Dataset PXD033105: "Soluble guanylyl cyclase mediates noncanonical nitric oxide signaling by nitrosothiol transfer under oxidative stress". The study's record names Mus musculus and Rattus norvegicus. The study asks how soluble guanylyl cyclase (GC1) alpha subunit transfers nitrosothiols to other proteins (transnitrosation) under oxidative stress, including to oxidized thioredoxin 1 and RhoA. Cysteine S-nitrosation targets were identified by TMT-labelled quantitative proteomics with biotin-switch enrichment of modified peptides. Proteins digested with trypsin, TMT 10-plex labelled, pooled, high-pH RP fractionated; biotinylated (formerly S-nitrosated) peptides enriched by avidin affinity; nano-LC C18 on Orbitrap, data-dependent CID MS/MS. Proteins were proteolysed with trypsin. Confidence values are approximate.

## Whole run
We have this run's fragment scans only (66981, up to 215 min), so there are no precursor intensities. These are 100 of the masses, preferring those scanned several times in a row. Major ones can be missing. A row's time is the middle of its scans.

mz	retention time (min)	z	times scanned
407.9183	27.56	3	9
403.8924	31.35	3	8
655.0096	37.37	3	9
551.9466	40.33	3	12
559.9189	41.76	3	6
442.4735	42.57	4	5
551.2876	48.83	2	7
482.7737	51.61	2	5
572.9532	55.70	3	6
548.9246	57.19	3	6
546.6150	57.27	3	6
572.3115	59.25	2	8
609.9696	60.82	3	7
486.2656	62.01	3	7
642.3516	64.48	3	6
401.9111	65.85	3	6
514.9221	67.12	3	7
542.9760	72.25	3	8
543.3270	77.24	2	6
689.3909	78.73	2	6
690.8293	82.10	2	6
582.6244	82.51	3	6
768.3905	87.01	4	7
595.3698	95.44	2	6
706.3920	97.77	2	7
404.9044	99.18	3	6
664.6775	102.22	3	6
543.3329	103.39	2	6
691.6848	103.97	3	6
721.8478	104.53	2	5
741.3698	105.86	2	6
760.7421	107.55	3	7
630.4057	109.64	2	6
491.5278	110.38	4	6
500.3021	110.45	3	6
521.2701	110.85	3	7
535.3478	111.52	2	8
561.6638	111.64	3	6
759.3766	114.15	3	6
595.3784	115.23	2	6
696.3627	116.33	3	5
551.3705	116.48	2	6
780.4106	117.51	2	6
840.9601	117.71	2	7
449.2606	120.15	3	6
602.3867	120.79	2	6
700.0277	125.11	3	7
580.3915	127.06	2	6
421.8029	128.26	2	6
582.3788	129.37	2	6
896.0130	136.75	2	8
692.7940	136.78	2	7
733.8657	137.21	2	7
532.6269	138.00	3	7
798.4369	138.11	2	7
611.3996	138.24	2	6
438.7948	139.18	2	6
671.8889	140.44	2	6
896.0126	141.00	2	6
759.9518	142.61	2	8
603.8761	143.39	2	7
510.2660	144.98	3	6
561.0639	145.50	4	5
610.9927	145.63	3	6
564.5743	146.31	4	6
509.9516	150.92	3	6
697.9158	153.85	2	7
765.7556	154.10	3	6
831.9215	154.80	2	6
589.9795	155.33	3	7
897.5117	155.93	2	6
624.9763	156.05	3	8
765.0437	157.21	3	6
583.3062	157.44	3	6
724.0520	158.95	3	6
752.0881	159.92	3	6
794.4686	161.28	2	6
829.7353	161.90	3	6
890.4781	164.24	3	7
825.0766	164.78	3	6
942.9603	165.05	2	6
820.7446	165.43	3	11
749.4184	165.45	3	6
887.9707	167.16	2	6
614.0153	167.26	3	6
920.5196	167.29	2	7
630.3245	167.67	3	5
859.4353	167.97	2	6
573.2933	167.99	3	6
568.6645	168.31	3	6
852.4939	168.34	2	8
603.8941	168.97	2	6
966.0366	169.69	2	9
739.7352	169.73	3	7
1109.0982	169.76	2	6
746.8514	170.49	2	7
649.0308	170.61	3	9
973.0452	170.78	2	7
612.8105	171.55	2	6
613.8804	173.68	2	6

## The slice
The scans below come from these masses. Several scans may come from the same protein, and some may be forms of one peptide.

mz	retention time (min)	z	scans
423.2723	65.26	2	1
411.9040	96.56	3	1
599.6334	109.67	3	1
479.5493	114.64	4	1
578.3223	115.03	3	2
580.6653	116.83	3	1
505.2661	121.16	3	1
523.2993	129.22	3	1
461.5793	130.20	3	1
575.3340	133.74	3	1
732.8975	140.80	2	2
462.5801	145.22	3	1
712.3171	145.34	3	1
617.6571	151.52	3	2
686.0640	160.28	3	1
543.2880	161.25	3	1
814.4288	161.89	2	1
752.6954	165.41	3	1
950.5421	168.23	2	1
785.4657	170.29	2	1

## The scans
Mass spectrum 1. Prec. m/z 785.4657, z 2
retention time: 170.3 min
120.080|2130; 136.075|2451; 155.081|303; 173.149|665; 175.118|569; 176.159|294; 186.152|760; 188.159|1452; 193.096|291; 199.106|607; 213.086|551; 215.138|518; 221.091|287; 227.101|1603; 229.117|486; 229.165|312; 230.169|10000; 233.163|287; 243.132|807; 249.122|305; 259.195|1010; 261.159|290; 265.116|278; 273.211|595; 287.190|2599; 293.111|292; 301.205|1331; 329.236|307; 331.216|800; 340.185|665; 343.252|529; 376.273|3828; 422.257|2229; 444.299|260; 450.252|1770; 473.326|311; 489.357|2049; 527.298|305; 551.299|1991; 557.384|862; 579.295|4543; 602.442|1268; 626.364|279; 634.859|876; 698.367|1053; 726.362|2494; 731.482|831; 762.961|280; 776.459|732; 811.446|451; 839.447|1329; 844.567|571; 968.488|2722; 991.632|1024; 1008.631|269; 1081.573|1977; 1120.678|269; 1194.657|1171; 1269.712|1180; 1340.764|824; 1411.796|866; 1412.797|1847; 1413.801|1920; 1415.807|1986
Labelled peaks: 376.273 -> y1 +K(tmt), 489.357 -> y2 +L, 602.442 -> y3 +I, 731.482 -> y4 +E, 844.567 -> y5 +L, 991.632 -> y6 +F, 1120.678 -> y7 +E, 287.190 -> b1 +(tmt)-G, 450.252 -> b2 +Y, 579.295 -> b3 +E, 726.362 -> b4 +F, 839.447 -> b5 +L, 968.488 -> b6 +E, 1081.573 -> b7 +I, 1194.657 -> b8 +L, 259.195 -> a1, 422.257 -> a2, 551.299 -> a3, 698.367 -> a4, 811.446 -> a5, 776.459 -> p-H2O²⁺, 215.138 -> int(LE-CO), 233.163 -> int(FL-CO), 243.132 -> int(LE), 261.159 -> int(FL), 265.116 -> int(YE-CO), 293.111 -> int(YE), 120.080 -> imm. F, 136.075 -> imm. Y, 230.169 -> whole tag
Plausible peptides: {"(tmt)-GYEFLEILK(tmt)": 0.99}

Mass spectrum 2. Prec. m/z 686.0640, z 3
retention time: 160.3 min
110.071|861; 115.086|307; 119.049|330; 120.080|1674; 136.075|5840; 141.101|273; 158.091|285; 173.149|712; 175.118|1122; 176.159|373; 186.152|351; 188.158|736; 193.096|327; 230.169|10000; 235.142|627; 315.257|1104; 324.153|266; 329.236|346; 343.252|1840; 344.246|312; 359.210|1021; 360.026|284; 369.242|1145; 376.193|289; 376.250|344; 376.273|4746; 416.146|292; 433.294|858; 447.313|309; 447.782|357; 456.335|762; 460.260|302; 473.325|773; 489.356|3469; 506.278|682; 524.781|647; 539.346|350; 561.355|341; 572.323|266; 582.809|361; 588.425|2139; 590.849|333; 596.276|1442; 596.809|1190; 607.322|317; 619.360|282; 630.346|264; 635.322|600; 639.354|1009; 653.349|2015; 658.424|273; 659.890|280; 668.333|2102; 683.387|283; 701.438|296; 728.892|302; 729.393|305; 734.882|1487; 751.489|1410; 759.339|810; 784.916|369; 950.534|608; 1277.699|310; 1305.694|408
Labelled peaks: 376.273 -> y1 +K(tmt), 489.356 -> y2 +L, 588.425 -> y3 +V, 751.489 -> y4 +Y, 376.250 -> y4²⁺, 460.260 -> b6²⁺, 524.781 -> b7²⁺ +E, 596.809 -> b9²⁺ +GS, 1305.694 -> b10 +L, 653.349 -> b10²⁺, 734.882 -> b11²⁺ +Y, 539.346 -> b3-NH3, 1277.699 -> a10, 120.080 -> imm. F, 136.075 -> imm. Y, 230.169 -> whole tag
Plausible peptides: {"(tmt)-RLGFSEEGSLYVLK(tmt)": 0.99}

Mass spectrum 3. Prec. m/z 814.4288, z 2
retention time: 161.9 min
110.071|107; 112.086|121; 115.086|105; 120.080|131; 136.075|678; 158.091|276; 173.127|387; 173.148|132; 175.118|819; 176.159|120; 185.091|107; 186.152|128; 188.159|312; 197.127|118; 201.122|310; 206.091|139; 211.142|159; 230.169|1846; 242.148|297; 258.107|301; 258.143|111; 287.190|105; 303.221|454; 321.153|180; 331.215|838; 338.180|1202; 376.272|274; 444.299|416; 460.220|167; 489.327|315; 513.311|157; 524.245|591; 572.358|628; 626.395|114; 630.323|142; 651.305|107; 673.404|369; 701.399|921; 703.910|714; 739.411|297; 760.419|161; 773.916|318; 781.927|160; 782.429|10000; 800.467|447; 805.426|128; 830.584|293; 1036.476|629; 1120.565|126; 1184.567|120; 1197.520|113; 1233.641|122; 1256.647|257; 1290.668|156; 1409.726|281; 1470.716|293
Labelled peaks: 175.118 -> y1 +R, 338.180 -> y2 +Y, 1184.567 -> y9, 331.215 -> b1 +(tmt)-T, 444.299 -> b2 +L, 572.358 -> b3 +Q, 701.399 -> b4 +E, 800.467 -> b5 +V, 1290.668 -> b9, 158.091 -> y1-NH3, 321.153 -> y2-NH3, 651.305 -> y5-CH4SO, 1233.641 -> y10-CH4SO, 303.221 -> a1, 673.404 -> a4, 782.429 -> p-CH4SO²⁺, 805.426 -> p-H2O²⁺, 112.086 -> imm. R-NH3, 136.075 -> imm. Y, 230.169 -> whole tag
Plausible peptides: {"(tmt)-TLQEVLTM(ox)EYR": 0.99}

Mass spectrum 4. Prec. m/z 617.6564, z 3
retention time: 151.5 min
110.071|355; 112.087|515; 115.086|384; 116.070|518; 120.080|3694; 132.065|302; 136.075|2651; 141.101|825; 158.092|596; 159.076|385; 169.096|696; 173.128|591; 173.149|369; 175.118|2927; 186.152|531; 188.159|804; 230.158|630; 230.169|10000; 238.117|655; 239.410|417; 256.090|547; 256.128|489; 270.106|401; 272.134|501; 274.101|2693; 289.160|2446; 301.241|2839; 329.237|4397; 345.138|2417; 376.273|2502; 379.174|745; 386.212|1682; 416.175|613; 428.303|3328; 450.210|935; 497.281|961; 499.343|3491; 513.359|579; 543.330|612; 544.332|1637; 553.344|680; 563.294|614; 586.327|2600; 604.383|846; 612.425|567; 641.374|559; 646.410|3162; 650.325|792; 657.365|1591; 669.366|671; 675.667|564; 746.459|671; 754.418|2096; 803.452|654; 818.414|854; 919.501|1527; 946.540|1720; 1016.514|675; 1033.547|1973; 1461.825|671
Labelled peaks: 175.118 -> y1 +R, 379.174 -> y3 +GM(ox), 450.210 -> y4 +A, 563.294 -> y5 +L, 650.325 -> y6 +S, 818.414 -> y8 +PA, 329.237 -> b1 +(tmt)-V, 428.303 -> b2 +V, 499.343 -> b3 +A, 646.410 -> b4 +F, 919.501 -> b7 +TGD, 1033.547 -> b8 +N, 158.092 -> y1-NH3, 386.212 -> y4-CH4SO, 586.327 -> y6-CH4SO, 657.365 -> y7-CH4SO, 754.418 -> y8-CH4SO, 1016.514 -> b8-NH3, 301.241 -> a1, 238.117 -> int(PAS-H2O), 256.090 -> int(TGD-H2O), 256.128 -> int(PAS), 274.101 -> int(TGD), 112.087 -> imm. R-NH3, 120.080 -> imm. F, 230.169 -> whole tag
Plausible peptides: {"(tmt)-VVAFTGDNPASLAGM(ox)R": 0.99}

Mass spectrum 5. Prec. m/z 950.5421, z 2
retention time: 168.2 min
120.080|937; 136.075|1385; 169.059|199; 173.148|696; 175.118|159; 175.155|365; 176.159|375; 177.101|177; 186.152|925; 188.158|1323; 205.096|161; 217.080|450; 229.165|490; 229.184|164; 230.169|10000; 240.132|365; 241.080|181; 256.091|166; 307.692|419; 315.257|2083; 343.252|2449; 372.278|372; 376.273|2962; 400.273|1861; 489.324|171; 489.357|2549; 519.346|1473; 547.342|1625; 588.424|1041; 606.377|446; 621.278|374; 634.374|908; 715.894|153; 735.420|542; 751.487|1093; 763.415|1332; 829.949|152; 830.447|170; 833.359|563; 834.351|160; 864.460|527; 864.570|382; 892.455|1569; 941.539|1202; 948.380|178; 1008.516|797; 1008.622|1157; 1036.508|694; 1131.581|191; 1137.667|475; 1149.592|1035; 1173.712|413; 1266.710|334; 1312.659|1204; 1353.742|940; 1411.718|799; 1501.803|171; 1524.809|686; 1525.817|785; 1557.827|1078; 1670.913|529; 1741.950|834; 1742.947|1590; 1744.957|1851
Relative to scan 2, the neutral mass is about 156.10 Da lighter. Shared peaks include that scan's y1, y2, y3 and y4. Moved by the same mass: that scan's b10 to 1149.592 (b9 here).
Labelled peaks: 376.273 -> y1 +K(tmt), 489.357 -> y2 +L, 588.424 -> y3 +V, 751.487 -> y4 +Y, 864.570 -> y5 +L, 1008.622 -> y7 +GS, 1137.667 -> y8 +E, 1266.710 -> y9 +E, 1353.742 -> y10 +S, 1557.827 -> y12 +GF, 343.252 -> b1 +(tmt)-L, 400.273 -> b2 +G, 547.342 -> b3 +F, 634.374 -> b4 +S, 763.415 -> b5 +E, 892.455 -> b6 +E, 1036.508 -> b8 +GS, 1149.592 -> b9 +L, 1312.659 -> b10 +Y, 1411.718 -> b11 +V, 1524.809 -> b12 +L, 1131.581 -> b9-H2O, 315.257 -> a1, 372.278 -> a2, 519.346 -> a3, 606.377 -> a4, 735.420 -> a5, 864.460 -> a6, 1008.516 -> a8, 941.539 -> p-H2O²⁺, 177.101 -> int(GF-CO), 205.096 -> int(GF), 217.080 -> int(SE), 120.080 -> imm. F, 136.075 -> imm. Y, 230.169 -> whole tag, 1525.817 -> b12 iso1
Plausible peptides: {"(tmt)-LGFSEEGSLYVLK(tmt)": 0.99}

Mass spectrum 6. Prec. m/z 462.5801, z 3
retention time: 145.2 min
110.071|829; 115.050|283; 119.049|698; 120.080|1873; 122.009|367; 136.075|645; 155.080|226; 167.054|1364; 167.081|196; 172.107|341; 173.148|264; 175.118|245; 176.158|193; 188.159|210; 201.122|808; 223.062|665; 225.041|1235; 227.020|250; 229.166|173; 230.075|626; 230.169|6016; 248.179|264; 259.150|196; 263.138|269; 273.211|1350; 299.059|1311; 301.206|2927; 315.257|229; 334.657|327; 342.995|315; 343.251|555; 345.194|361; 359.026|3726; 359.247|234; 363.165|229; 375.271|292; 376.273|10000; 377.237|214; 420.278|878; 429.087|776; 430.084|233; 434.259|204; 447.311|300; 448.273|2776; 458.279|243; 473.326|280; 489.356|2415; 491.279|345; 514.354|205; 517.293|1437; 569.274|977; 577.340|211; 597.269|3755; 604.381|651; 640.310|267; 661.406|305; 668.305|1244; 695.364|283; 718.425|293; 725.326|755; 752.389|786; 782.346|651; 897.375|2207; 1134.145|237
Labelled peaks: 376.273 -> y1 +K(tmt), 489.356 -> y2 +I, 604.381 -> y3 +D, 661.406 -> y4 +G, 718.425 -> y5 +G, 301.206 -> b1 +(tmt)-A, 448.273 -> b2 +F, 597.269 -> b3 +C(mmts), 668.305 -> b4 +A, 725.326 -> b5 +G, 782.346 -> b6 +G, 897.375 -> b7 +D, 359.247 -> y1-NH3, 273.211 -> a1, 420.278 -> a2, 569.274 -> a3, 640.310 -> a4, 115.050 -> int(GG), 230.075 -> int(GGD), 120.080 -> imm. F, 230.169 -> whole tag
Plausible peptides: {"(tmt)-AFC(mmts)AGGDIK(tmt)": 0.99}

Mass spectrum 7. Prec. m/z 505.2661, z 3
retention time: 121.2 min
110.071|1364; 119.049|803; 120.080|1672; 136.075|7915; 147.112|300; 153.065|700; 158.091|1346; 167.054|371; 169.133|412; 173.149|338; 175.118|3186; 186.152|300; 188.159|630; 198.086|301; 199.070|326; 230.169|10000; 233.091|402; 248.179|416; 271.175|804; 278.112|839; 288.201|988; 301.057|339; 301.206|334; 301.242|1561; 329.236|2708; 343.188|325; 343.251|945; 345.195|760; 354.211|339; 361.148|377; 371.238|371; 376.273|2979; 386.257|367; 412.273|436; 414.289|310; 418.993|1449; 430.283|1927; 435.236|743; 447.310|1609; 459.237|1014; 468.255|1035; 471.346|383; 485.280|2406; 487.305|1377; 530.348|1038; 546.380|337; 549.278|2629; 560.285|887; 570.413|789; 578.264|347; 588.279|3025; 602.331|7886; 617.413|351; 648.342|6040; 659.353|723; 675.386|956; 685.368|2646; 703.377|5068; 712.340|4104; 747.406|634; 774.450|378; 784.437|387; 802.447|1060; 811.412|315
Labelled peaks: 175.118 -> y1 +R, 288.201 -> y2 +L, 435.236 -> y3 +M(ox), 549.278 -> y4 +N, 712.340 -> y5 +Y, 811.412 -> y6 +V, 329.236 -> b1 +(tmt)-V, 430.283 -> b2 +T, 487.305 -> b3 +G, 602.331 -> b4 +D, 703.377 -> b5 +T, 802.447 -> b6 +V, 158.091 -> y1-NH3, 271.175 -> y2-NH3, 371.238 -> y3-CH4SO, 485.280 -> y4-CH4SO, 648.342 -> y5-CH4SO, 747.406 -> y6-CH4SO, 412.273 -> b2-H2O, 685.368 -> b5-H2O, 784.437 -> b6-H2O, 301.242 -> a1, 675.386 -> a5, 774.450 -> a6, 278.112 -> int(YN), 136.075 -> imm. Y, 230.169 -> whole tag
Plausible peptides: {"(tmt)-VTGDTVYNM(ox)LR": 0.99}

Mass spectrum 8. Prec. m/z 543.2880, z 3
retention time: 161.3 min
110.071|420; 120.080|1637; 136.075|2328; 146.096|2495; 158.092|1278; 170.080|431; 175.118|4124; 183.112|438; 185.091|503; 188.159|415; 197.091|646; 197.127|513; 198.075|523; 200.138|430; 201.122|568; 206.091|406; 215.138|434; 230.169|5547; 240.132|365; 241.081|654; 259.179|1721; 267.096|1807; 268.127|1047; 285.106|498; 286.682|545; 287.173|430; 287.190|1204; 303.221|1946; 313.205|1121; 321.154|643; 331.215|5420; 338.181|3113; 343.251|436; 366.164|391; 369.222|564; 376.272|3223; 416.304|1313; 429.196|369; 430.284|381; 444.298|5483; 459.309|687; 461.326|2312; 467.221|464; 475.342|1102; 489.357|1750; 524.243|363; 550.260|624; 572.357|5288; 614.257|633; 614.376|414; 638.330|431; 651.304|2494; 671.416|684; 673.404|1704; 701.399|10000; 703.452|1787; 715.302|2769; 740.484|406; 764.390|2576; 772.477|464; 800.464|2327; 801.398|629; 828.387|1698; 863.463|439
The same neutral mass as scan 3, in a different charge state. The peaks in common include that scan's b1, b2, b3, b4, b5, y1 and y2.
Labelled peaks: 175.118 -> y1 +R, 338.181 -> y2 +Y, 467.221 -> y3 +E, 614.257 -> y4 +M(ox), 715.302 -> y5 +T, 828.387 -> y6 +L, 331.215 -> b1 +(tmt)-T, 444.298 -> b2 +L, 572.357 -> b3 +Q, 701.399 -> b4 +E, 800.464 -> b5 +V, 158.092 -> y1-NH3, 321.154 -> y2-NH3, 550.260 -> y4-CH4SO, 651.304 -> y5-CH4SO, 764.390 -> y6-CH4SO, 303.221 -> a1, 416.304 -> a2, 673.404 -> a4, 197.127 -> int(LT-H2O), 215.138 -> int(LT), 136.075 -> imm. Y, 230.169 -> whole tag
Plausible peptides: {"(tmt)-TLQEVLTM(ox)EYR": 0.99}

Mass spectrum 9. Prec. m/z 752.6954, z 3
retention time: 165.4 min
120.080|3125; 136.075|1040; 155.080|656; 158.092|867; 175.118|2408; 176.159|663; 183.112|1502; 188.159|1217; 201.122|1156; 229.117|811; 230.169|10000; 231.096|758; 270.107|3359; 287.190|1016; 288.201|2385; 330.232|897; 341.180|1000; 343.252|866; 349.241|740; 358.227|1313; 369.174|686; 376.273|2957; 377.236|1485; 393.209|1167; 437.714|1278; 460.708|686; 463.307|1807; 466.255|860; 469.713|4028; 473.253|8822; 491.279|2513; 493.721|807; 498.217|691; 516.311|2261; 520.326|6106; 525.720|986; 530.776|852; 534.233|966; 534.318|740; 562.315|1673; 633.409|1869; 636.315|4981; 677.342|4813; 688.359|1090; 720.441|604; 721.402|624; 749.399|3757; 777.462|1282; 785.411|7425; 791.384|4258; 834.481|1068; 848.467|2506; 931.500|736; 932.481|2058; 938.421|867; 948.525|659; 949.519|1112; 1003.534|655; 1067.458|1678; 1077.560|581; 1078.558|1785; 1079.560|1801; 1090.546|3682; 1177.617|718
Labelled peaks: 175.118 -> y1 +R, 288.201 -> y2 +I, 516.311 -> y4 +VE, 688.359 -> y6 +GD, 785.411 -> y7 +P, 393.209 -> y7²⁺, 932.481 -> y8 +F, 1090.546 -> y10 +SA, 377.236 -> b1 +(tmt)-F, 491.279 -> b2 +N, 562.315 -> b3 +A, 677.342 -> b4 +D, 791.384 -> b5 +N, 938.421 -> b6 +M(ox), 1067.458 -> b7 +E, 158.092 -> y1-NH3, 349.241 -> a1, 534.318 -> a3, 270.107 -> int(PGD), 369.174 -> int(PGDV), 498.217 -> int(PGDVE), 120.080 -> imm. F, 230.169 -> whole tag
Plausible peptides: {"(tmt)-FNADNM(ox)EVSAFPGDVEIR": 0.99}
Apparently also in the isolation window: (tmt)-GADYLVTEVENGGSLGSK(tmt) [z=3] - 358.227 -> b2, 376.273 -> y1, 463.307 -> y2, 473.253 -> b3, 520.326 -> y3, 633.409 -> y4, 636.315 -> b4, 720.441 -> y5, 749.399 -> b5, 777.462 -> y6, 834.481 -> y7, 848.467 -> b6, 948.525 -> y8, 949.519 -> b7, 1078.558 -> b8, 1177.617 -> b9

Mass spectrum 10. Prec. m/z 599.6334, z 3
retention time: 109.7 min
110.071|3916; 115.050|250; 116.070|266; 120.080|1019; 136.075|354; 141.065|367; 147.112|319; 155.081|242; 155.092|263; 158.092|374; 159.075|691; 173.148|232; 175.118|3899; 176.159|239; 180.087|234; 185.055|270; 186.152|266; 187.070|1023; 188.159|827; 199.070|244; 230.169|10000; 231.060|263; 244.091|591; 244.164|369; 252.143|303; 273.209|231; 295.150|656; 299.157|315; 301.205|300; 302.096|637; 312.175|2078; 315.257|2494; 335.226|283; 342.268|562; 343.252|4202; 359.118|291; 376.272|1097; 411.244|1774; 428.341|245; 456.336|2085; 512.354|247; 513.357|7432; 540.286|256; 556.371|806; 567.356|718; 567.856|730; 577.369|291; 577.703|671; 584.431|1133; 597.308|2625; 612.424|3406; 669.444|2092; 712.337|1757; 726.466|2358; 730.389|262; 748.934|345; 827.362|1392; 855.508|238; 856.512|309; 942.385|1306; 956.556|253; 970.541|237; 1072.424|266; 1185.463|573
Labelled peaks: 175.118 -> y1 +R, 312.175 -> y2 +H, 411.244 -> y3 +V, 540.286 -> y4 +E, 597.308 -> y5 +G, 299.157 -> y5²⁺, 712.337 -> y6 +D, 827.362 -> y7 +D, 942.385 -> y8 +D, 1185.463 -> y11 +GGE, 343.252 -> b1 +(tmt)-I, 456.336 -> b2 +L, 513.357 -> b3 +G, 612.424 -> b4 +V, 669.444 -> b5 +G, 726.466 -> b6 +G, 855.508 -> b7 +E, 970.541 -> b8 +D, 158.092 -> y1-NH3, 295.150 -> y2-NH3, 315.257 -> a1, 428.341 -> a2, 584.431 -> a4, 115.050 -> int(GG), 159.075 -> int(GE-CO), 187.070 -> int(GE), 231.060 -> int(DD), 244.091 -> int(GGE), 302.096 -> int(GED), 359.118 -> int(GGED), 110.071 -> imm. H, 230.169 -> whole tag
Plausible peptides: {"(tmt)-ILGVGGEDDDGEVHR": 0.99}

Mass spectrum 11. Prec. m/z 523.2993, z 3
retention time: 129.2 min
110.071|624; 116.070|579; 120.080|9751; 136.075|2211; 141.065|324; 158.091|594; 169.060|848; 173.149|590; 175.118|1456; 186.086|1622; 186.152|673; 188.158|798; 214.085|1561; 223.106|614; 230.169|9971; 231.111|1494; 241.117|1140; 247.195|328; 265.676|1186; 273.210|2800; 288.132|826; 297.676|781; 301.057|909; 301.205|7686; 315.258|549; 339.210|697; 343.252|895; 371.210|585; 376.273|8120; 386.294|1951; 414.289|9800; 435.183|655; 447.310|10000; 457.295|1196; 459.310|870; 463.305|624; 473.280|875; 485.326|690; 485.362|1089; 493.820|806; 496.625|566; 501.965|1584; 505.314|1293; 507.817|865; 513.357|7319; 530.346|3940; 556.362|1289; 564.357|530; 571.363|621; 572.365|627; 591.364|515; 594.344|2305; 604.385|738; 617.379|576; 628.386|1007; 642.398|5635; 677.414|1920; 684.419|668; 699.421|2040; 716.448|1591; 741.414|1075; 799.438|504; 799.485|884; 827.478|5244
Labelled peaks: 376.273 -> y1 +K(tmt), 447.310 -> y2 +A, 594.344 -> y3 +M(ox), 297.676 -> y3²⁺, 741.414 -> y4 +F, 371.210 -> y4²⁺, 301.205 -> b1 +(tmt)-A, 414.289 -> b2 +L, 513.357 -> b3 +V, 642.398 -> b4 +E, 699.421 -> b5 +G, 827.478 -> b6 +Q, 530.346 -> y3-CH4SO, 265.676 -> y3-CH4SO²⁺, 677.414 -> y4-CH4SO, 339.210 -> y4-CH4SO²⁺, 273.210 -> a1, 386.294 -> a2, 485.362 -> a3, 799.485 -> a6, 501.965 -> p-CH4SO³⁺, 158.091 -> int(GQ-CO), 186.086 -> int(GQ), 120.080 -> imm. F, 230.169 -> whole tag
Plausible peptides: {"(tmt)-ALVEGQFM(ox)AK(tmt)": 0.99}
Apparently also in the isolation window: (tmt)-ALAAAGYDVEK(tmt) [z=3] - 485.326 -> b3, 505.314 -> y2, 556.362 -> b4, 604.385 -> y3, 684.419 -> b6

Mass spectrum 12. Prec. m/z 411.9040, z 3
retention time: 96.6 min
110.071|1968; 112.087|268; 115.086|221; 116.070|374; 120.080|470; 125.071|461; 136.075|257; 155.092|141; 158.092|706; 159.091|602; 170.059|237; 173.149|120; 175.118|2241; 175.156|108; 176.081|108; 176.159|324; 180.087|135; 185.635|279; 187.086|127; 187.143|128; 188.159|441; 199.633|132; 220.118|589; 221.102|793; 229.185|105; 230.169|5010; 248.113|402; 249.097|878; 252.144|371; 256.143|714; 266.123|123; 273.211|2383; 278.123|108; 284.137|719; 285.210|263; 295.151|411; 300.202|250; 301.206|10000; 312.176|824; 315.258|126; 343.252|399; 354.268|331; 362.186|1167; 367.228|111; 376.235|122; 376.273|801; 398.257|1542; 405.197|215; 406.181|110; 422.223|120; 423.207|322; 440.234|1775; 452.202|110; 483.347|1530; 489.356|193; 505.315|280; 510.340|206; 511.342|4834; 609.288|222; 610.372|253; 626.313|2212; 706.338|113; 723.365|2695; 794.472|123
Labelled peaks: 175.118 -> y1 +R, 312.176 -> y2 +H, 440.234 -> y3 +Q, 626.313 -> y4 +W, 723.365 -> y5 +P, 362.186 -> y5²⁺, 301.206 -> b1 +(tmt)-A, 398.257 -> b2 +P, 511.342 -> b3 +L, 794.472 -> b5 +PW, 158.092 -> y1-NH3, 295.151 -> y2-NH3, 422.223 -> y3-H2O, 423.207 -> y3-NH3, 609.288 -> y4-NH3, 706.338 -> y5-NH3, 273.211 -> a1, 483.347 -> a3, 256.143 -> int(PW-CO), 266.123 -> int(QH), 284.137 -> int(PW), 452.202 -> int(WQH), 110.071 -> imm. H, 112.087 -> imm. R-NH3, 159.091 -> imm. W, 230.169 -> whole tag
Plausible peptides: {"(tmt)-APLPWQHR": 0.99}

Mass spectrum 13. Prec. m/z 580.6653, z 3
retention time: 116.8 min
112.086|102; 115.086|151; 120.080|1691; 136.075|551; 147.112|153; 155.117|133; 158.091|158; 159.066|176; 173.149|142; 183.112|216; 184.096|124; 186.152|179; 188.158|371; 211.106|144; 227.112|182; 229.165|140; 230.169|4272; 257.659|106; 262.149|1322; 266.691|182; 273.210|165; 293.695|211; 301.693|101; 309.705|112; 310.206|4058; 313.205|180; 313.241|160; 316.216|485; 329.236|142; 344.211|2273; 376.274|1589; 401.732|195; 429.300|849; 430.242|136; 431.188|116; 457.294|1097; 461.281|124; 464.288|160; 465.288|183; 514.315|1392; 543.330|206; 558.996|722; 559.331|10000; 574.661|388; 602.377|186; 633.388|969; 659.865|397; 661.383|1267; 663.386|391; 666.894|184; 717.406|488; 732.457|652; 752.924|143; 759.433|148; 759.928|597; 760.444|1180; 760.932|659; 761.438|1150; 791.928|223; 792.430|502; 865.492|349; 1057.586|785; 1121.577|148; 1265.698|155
Labelled peaks: 376.274 -> y1 +K(tmt), 266.691 -> y2²⁺ +R, 310.206 -> y3²⁺ +S, 344.211 -> b1 +(tmt)-N, 457.294 -> b2 +I, 514.315 -> b3 +G, 661.383 -> b4 +F, 760.444 -> b5 +V, 1121.577 -> b8 +M(ox)VD, 602.377 -> y3-NH3, 301.693 -> y3-NH3²⁺, 717.406 -> y4-NH3, 1057.586 -> b8-CH4SO, 316.216 -> a1, 429.300 -> a2, 633.388 -> a4, 732.457 -> a5, 559.331 -> p-CH4SO³⁺, 574.661 -> p-H2O³⁺, 112.086 -> imm. R-NH3, 120.080 -> imm. F, 230.169 -> whole tag
Plausible peptides: {"(tmt)-NIGFVM(ox)VDSRK(tmt)": 0.99}

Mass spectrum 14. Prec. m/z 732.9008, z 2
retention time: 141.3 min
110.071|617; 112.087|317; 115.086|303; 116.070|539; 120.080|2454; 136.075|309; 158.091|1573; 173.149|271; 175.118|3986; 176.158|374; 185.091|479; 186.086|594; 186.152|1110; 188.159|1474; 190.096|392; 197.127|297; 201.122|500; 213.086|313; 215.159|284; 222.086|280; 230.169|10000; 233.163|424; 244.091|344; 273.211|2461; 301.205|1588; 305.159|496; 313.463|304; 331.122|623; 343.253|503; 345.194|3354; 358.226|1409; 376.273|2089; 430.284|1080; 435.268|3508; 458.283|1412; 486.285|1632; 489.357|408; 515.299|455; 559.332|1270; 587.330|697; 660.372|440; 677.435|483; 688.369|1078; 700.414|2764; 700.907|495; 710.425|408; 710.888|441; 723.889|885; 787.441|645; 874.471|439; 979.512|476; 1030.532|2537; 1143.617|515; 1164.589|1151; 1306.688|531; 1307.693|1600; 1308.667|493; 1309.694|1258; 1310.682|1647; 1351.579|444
Labelled peaks: 175.118 -> y1 +R, 435.268 -> y3 +LF, 979.512 -> y8, 1164.589 -> y10 +GQ, 301.205 -> b1 +(tmt)-A, 358.226 -> b2 +G, 486.285 -> b3 +Q, 587.330 -> b4 +T, 700.414 -> b5 +L, 787.441 -> b6 +S, 1030.532 -> b8 +QD, 1143.617 -> b9 +L, 158.091 -> y1-NH3, 305.159 -> y2-NH3, 273.211 -> a1, 458.283 -> a3, 559.332 -> a4, 723.889 -> p-H2O²⁺, 186.086 -> int(GQ), 201.122 -> int(LS), 244.091 -> int(QD), 331.122 -> int(SQD), 112.087 -> imm. R-NH3, 120.080 -> imm. F, 230.169 -> whole tag
Plausible peptides: {"(tmt)-AGQTLSQDLFR": 0.99}

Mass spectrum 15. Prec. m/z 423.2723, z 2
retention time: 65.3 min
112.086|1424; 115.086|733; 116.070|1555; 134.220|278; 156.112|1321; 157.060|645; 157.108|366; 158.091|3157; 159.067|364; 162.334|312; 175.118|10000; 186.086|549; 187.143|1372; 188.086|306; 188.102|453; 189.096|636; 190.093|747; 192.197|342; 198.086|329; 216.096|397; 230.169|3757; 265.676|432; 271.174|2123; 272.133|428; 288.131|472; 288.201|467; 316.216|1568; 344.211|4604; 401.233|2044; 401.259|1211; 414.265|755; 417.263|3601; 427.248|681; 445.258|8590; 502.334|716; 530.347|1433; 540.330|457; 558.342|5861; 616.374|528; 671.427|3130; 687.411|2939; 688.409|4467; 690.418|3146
Labelled peaks: none made
Plausible peptides: unknown

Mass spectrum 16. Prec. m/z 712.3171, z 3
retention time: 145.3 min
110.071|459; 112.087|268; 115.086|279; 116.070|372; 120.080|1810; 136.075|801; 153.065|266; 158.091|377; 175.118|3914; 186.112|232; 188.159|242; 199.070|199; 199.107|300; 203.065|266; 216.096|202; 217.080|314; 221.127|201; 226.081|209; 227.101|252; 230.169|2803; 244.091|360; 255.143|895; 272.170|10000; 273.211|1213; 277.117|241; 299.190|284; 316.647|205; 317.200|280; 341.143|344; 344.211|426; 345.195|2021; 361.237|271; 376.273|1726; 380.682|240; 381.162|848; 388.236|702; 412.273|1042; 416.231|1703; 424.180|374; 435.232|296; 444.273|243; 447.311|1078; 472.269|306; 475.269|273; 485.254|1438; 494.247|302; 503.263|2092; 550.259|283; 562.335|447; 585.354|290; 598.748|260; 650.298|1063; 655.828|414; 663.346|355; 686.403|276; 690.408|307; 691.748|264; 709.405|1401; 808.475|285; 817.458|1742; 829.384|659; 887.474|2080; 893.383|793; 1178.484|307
Labelled peaks: 175.118 -> y1 +R, 272.170 -> y2 +P, 550.259 -> y4 +YD, 663.346 -> y5 +I, 345.195 -> b1 +(tmt)-D, 416.231 -> b2 +A, 503.263 -> b3 +S, 650.298 -> b4 +M(ox), 893.383 -> b6 +QD, 158.091 -> y1-NH3, 255.143 -> y2-NH3, 485.254 -> b3-H2O, 829.384 -> b6-CH4SO, 1178.484 -> b9-H2O, 317.200 -> a1, 388.236 -> a2, 475.269 -> a3, 199.070 -> int(DT-H2O), 203.065 -> int(DS), 216.096 -> int(QD-CO), 217.080 -> int(DT), 244.091 -> int(QD), 277.117 -> int(FE), 112.087 -> imm. R-NH3, 120.080 -> imm. F, 136.075 -> imm. Y, 230.169 -> whole tag
Plausible peptides: {"(tmt)-DASM(ox)QDSDTFEIYDPR": 0.99}

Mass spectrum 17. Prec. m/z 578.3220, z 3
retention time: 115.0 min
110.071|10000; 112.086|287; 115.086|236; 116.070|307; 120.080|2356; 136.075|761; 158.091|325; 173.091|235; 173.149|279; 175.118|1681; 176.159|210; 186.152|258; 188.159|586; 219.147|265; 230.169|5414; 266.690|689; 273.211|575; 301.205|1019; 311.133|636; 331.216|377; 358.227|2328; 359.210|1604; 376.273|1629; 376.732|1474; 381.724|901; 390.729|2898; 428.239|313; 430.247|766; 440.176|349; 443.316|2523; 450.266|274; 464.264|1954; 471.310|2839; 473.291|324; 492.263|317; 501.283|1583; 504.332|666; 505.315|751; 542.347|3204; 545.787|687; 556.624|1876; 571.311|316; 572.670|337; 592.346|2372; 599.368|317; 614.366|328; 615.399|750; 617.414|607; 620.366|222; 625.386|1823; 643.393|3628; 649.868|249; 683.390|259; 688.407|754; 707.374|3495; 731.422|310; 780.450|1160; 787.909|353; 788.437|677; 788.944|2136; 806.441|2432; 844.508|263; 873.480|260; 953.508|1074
Labelled peaks: 376.273 -> y1 +K(tmt), 505.315 -> y2 +E, 592.346 -> y3 +S, 707.374 -> y4 +D, 806.441 -> y5 +V, 953.508 -> y6 +F, 545.787 -> y7²⁺ +H, 301.205 -> b1 +(tmt)-A, 358.227 -> b2 +G, 471.310 -> b3 +I, 542.347 -> b4 +A, 643.393 -> b5 +T, 780.450 -> b6 +H, 390.729 -> b6²⁺, 464.264 -> b7²⁺ +F, 571.311 -> b9²⁺ +VD, 788.437 -> y5-H2O, 625.386 -> b5-H2O, 381.724 -> b6-H2O²⁺, 273.211 -> a1, 443.316 -> a3, 615.399 -> a5, 173.091 -> int(AT), 110.071 -> imm. H, 120.080 -> imm. F, 230.169 -> whole tag
Plausible peptides: {"(tmt)-AGIATHFVDSEK(tmt)": 0.99}

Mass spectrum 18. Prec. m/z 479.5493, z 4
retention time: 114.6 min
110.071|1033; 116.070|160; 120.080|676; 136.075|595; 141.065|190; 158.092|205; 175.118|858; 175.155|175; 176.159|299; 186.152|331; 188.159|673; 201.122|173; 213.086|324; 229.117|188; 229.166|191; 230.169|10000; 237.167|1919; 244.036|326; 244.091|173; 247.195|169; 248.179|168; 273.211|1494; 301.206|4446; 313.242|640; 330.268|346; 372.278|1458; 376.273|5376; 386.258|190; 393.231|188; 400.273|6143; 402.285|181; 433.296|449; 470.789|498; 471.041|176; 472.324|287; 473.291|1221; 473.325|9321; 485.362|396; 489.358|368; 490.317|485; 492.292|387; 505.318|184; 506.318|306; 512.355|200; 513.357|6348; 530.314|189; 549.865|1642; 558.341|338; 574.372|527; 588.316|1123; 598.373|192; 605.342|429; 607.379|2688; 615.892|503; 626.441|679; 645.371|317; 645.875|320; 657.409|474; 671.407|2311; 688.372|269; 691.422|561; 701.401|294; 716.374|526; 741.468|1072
Labelled peaks: 376.273 -> y1 +K(tmt), 473.325 -> y2 +P, 237.167 -> y2²⁺, 574.372 -> y3 +T, 645.371 -> y7²⁺, 301.206 -> b1 +(tmt)-A, 400.273 -> b2 +V, 513.357 -> b3 +L, 626.441 -> b4 +I, 741.468 -> b5 +D, 549.865 -> b6²⁺ +K(tmt), 607.379 -> b7²⁺ +D, 671.407 -> b8²⁺ +Q, 598.373 -> b7-H2O²⁺, 273.211 -> a1, 372.278 -> a2, 485.362 -> a3, 201.122 -> int(ID-CO), 229.117 -> int(ID), 244.091 -> int(DQ), 473.291 -> int(DK(tmt)), 588.316 -> int(DK(tmt)D), 701.401 -> int(IDK(tmt)D), 716.374 -> int(DK(tmt)DQ), 230.169 -> whole tag, 645.875 -> y7²⁺ iso1
Plausible peptides: {"(tmt)-AVLIDK(tmt)DQTPK(tmt)": 0.99}

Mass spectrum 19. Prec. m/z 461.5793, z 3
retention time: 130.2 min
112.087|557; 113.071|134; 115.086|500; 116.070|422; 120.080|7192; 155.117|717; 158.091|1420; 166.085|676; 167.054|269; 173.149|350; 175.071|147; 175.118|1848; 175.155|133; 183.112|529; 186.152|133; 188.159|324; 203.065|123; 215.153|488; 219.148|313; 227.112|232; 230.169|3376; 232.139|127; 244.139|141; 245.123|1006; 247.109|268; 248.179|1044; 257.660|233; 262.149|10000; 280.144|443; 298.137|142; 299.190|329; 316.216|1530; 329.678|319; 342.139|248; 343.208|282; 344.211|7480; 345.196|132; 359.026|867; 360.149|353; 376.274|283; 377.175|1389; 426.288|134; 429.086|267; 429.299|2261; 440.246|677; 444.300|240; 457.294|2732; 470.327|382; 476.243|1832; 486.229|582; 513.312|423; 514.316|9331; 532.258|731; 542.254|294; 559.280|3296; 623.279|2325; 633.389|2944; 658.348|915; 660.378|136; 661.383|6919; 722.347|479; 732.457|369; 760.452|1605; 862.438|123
Against scan 13, this peptide measures about 357.26 Da lighter. Shared peaks include scan 13's b1, b2, b3, b4 and b5.
Labelled peaks: 175.118 -> y1 +R, 262.149 -> y2 +S, 377.175 -> y3 +D, 476.243 -> y4 +V, 623.279 -> y5 +M(ox), 722.347 -> y6 +V, 344.211 -> b1 +(tmt)-N, 457.294 -> b2 +I, 514.316 -> b3 +G, 661.383 -> b4 +F, 760.452 -> b5 +V, 158.091 -> y1-NH3, 244.139 -> y2-H2O, 245.123 -> y2-NH3, 360.149 -> y3-NH3, 559.280 -> y5-CH4SO, 658.348 -> y6-CH4SO, 862.438 -> y8-CH4SO, 316.216 -> a1, 429.299 -> a2, 633.389 -> a4, 732.457 -> a5, 440.246 -> p-CH4SO³⁺, 175.071 -> int(DS-CO), 203.065 -> int(DS), 247.109 -> int(VM(ox)), 112.087 -> imm. R-NH3, 120.080 -> imm. F, 230.169 -> whole tag
Plausible peptides: {"(tmt)-NIGFVM(ox)VDSR": 0.99}

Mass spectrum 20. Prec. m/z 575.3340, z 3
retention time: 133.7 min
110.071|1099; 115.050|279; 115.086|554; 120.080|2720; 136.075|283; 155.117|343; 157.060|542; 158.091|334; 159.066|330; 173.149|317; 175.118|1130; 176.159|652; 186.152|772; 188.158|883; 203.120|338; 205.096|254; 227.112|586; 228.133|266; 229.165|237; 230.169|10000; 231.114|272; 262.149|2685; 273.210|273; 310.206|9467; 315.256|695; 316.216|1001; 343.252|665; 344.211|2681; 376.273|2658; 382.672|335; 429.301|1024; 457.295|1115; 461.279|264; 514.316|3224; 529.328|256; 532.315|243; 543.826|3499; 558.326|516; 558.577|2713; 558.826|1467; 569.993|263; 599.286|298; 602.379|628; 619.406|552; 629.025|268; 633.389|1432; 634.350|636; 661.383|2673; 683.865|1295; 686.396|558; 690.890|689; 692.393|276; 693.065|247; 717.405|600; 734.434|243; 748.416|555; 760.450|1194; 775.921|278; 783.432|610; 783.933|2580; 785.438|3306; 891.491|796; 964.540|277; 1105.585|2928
Against scan 13, this peptide measures about 15.99 Da lighter. Shared peaks include that scan's b1, b2, b3, b4, b5, y1 and y3²⁺. Moved by the same mass: scan 13's b8 to 1105.585.
Labelled peaks: 376.273 -> y1 +K(tmt), 619.406 -> y3 +SR, 310.206 -> y3²⁺, 734.434 -> y4 +D, 964.540 -> y6 +MV, 634.350 -> y9²⁺ +GFV, 690.890 -> y10²⁺ +I, 344.211 -> b1 +(tmt)-N, 457.295 -> b2 +I, 514.316 -> b3 +G, 661.383 -> b4 +F, 760.450 -> b5 +V, 891.491 -> b6 +M, 1105.585 -> b8 +VD, 602.379 -> y3-NH3, 717.405 -> y4-NH3, 316.216 -> a1, 429.301 -> a2, 633.389 -> a4, 203.120 -> int(VM-CO), 205.096 -> int(GF), 231.114 -> int(VM), 120.080 -> imm. F, 230.169 -> whole tag
Plausible peptides: {"(tmt)-NIGFVMVDSRK(tmt)": 0.99}

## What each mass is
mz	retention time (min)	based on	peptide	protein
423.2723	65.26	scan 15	unknown	-
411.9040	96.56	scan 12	(tmt)-APLPWQHR	Hspg2
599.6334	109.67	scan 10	(tmt)-ILGVGGEDDDGEVHR	Tp53i11 (or a close relative)
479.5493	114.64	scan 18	(tmt)-AVLIDK(tmt)DQTPK(tmt)	Hibch
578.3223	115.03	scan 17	(tmt)-AGIATHFVDSEK(tmt)	Hibch
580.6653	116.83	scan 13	(tmt)-NIGFVM(ox)VDSRK(tmt)	Casq2
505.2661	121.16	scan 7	(tmt)-VTGDTVYNM(ox)LR	Cwc27
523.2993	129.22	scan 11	(tmt)-ALVEGQFM(ox)AK(tmt)	Xylb
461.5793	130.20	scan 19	(tmt)-NIGFVM(ox)VDSR	Casq2
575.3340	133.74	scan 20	(tmt)-NIGFVMVDSRK(tmt)	Casq2
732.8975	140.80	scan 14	(tmt)-AGQTLSQDLFR	Hibch
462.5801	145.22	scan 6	(tmt)-AFC(mmts)AGGDIK(tmt)	Hibch
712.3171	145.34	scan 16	(tmt)-DASM(ox)QDSDTFEIYDPR	Cwc27
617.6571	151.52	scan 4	(tmt)-VVAFTGDNPASLAGM(ox)R	Xylb
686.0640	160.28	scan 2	(tmt)-RLGFSEEGSLYVLK(tmt)	Casq2
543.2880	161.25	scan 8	(tmt)-TLQEVLTM(ox)EYR	Hibch
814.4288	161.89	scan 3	(tmt)-TLQEVLTM(ox)EYR	Hibch
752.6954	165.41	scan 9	(tmt)-FNADNM(ox)EVSAFPGDVEIR	Xylb
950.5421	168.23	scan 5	(tmt)-LGFSEEGSLYVLK(tmt)	Casq2
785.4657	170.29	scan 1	(tmt)-GYEFLEILK(tmt)	Casq2

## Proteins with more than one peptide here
- Scans 1, 2, 5, 13, 19 and 20: 5 peptides of Calsequestrin-2 (Casq2, P51868, Rattus norvegicus). These scans cover residues 88-98, 105-118 and 281-289 of its 413 residues.
- Scans 3, 6, 8, 14, 17 and 18: 5 peptides of 3-hydroxyisobutyryl-CoA hydrolase, mitochondrial (Hibch, Q5XIE6, Rattus norvegicus). These scans cover residues 92-100, 108-118, 209-220, 320-330 and 347-357 of its 385 residues.
- Scans 4, 9 and 11: 3 peptides of Xylulose kinase (Xylb, Q3MIF4, Rattus norvegicus). These scans cover residues 274-289 and 392-419 of its 536 residues.
- Scans 7 and 16: 2 peptides of Spliceosome-associated protein CWC27 homolog (Cwc27, Q5XIB2, Rattus norvegicus). These scans cover residues 133-143 and 431-446 of its 468 residues.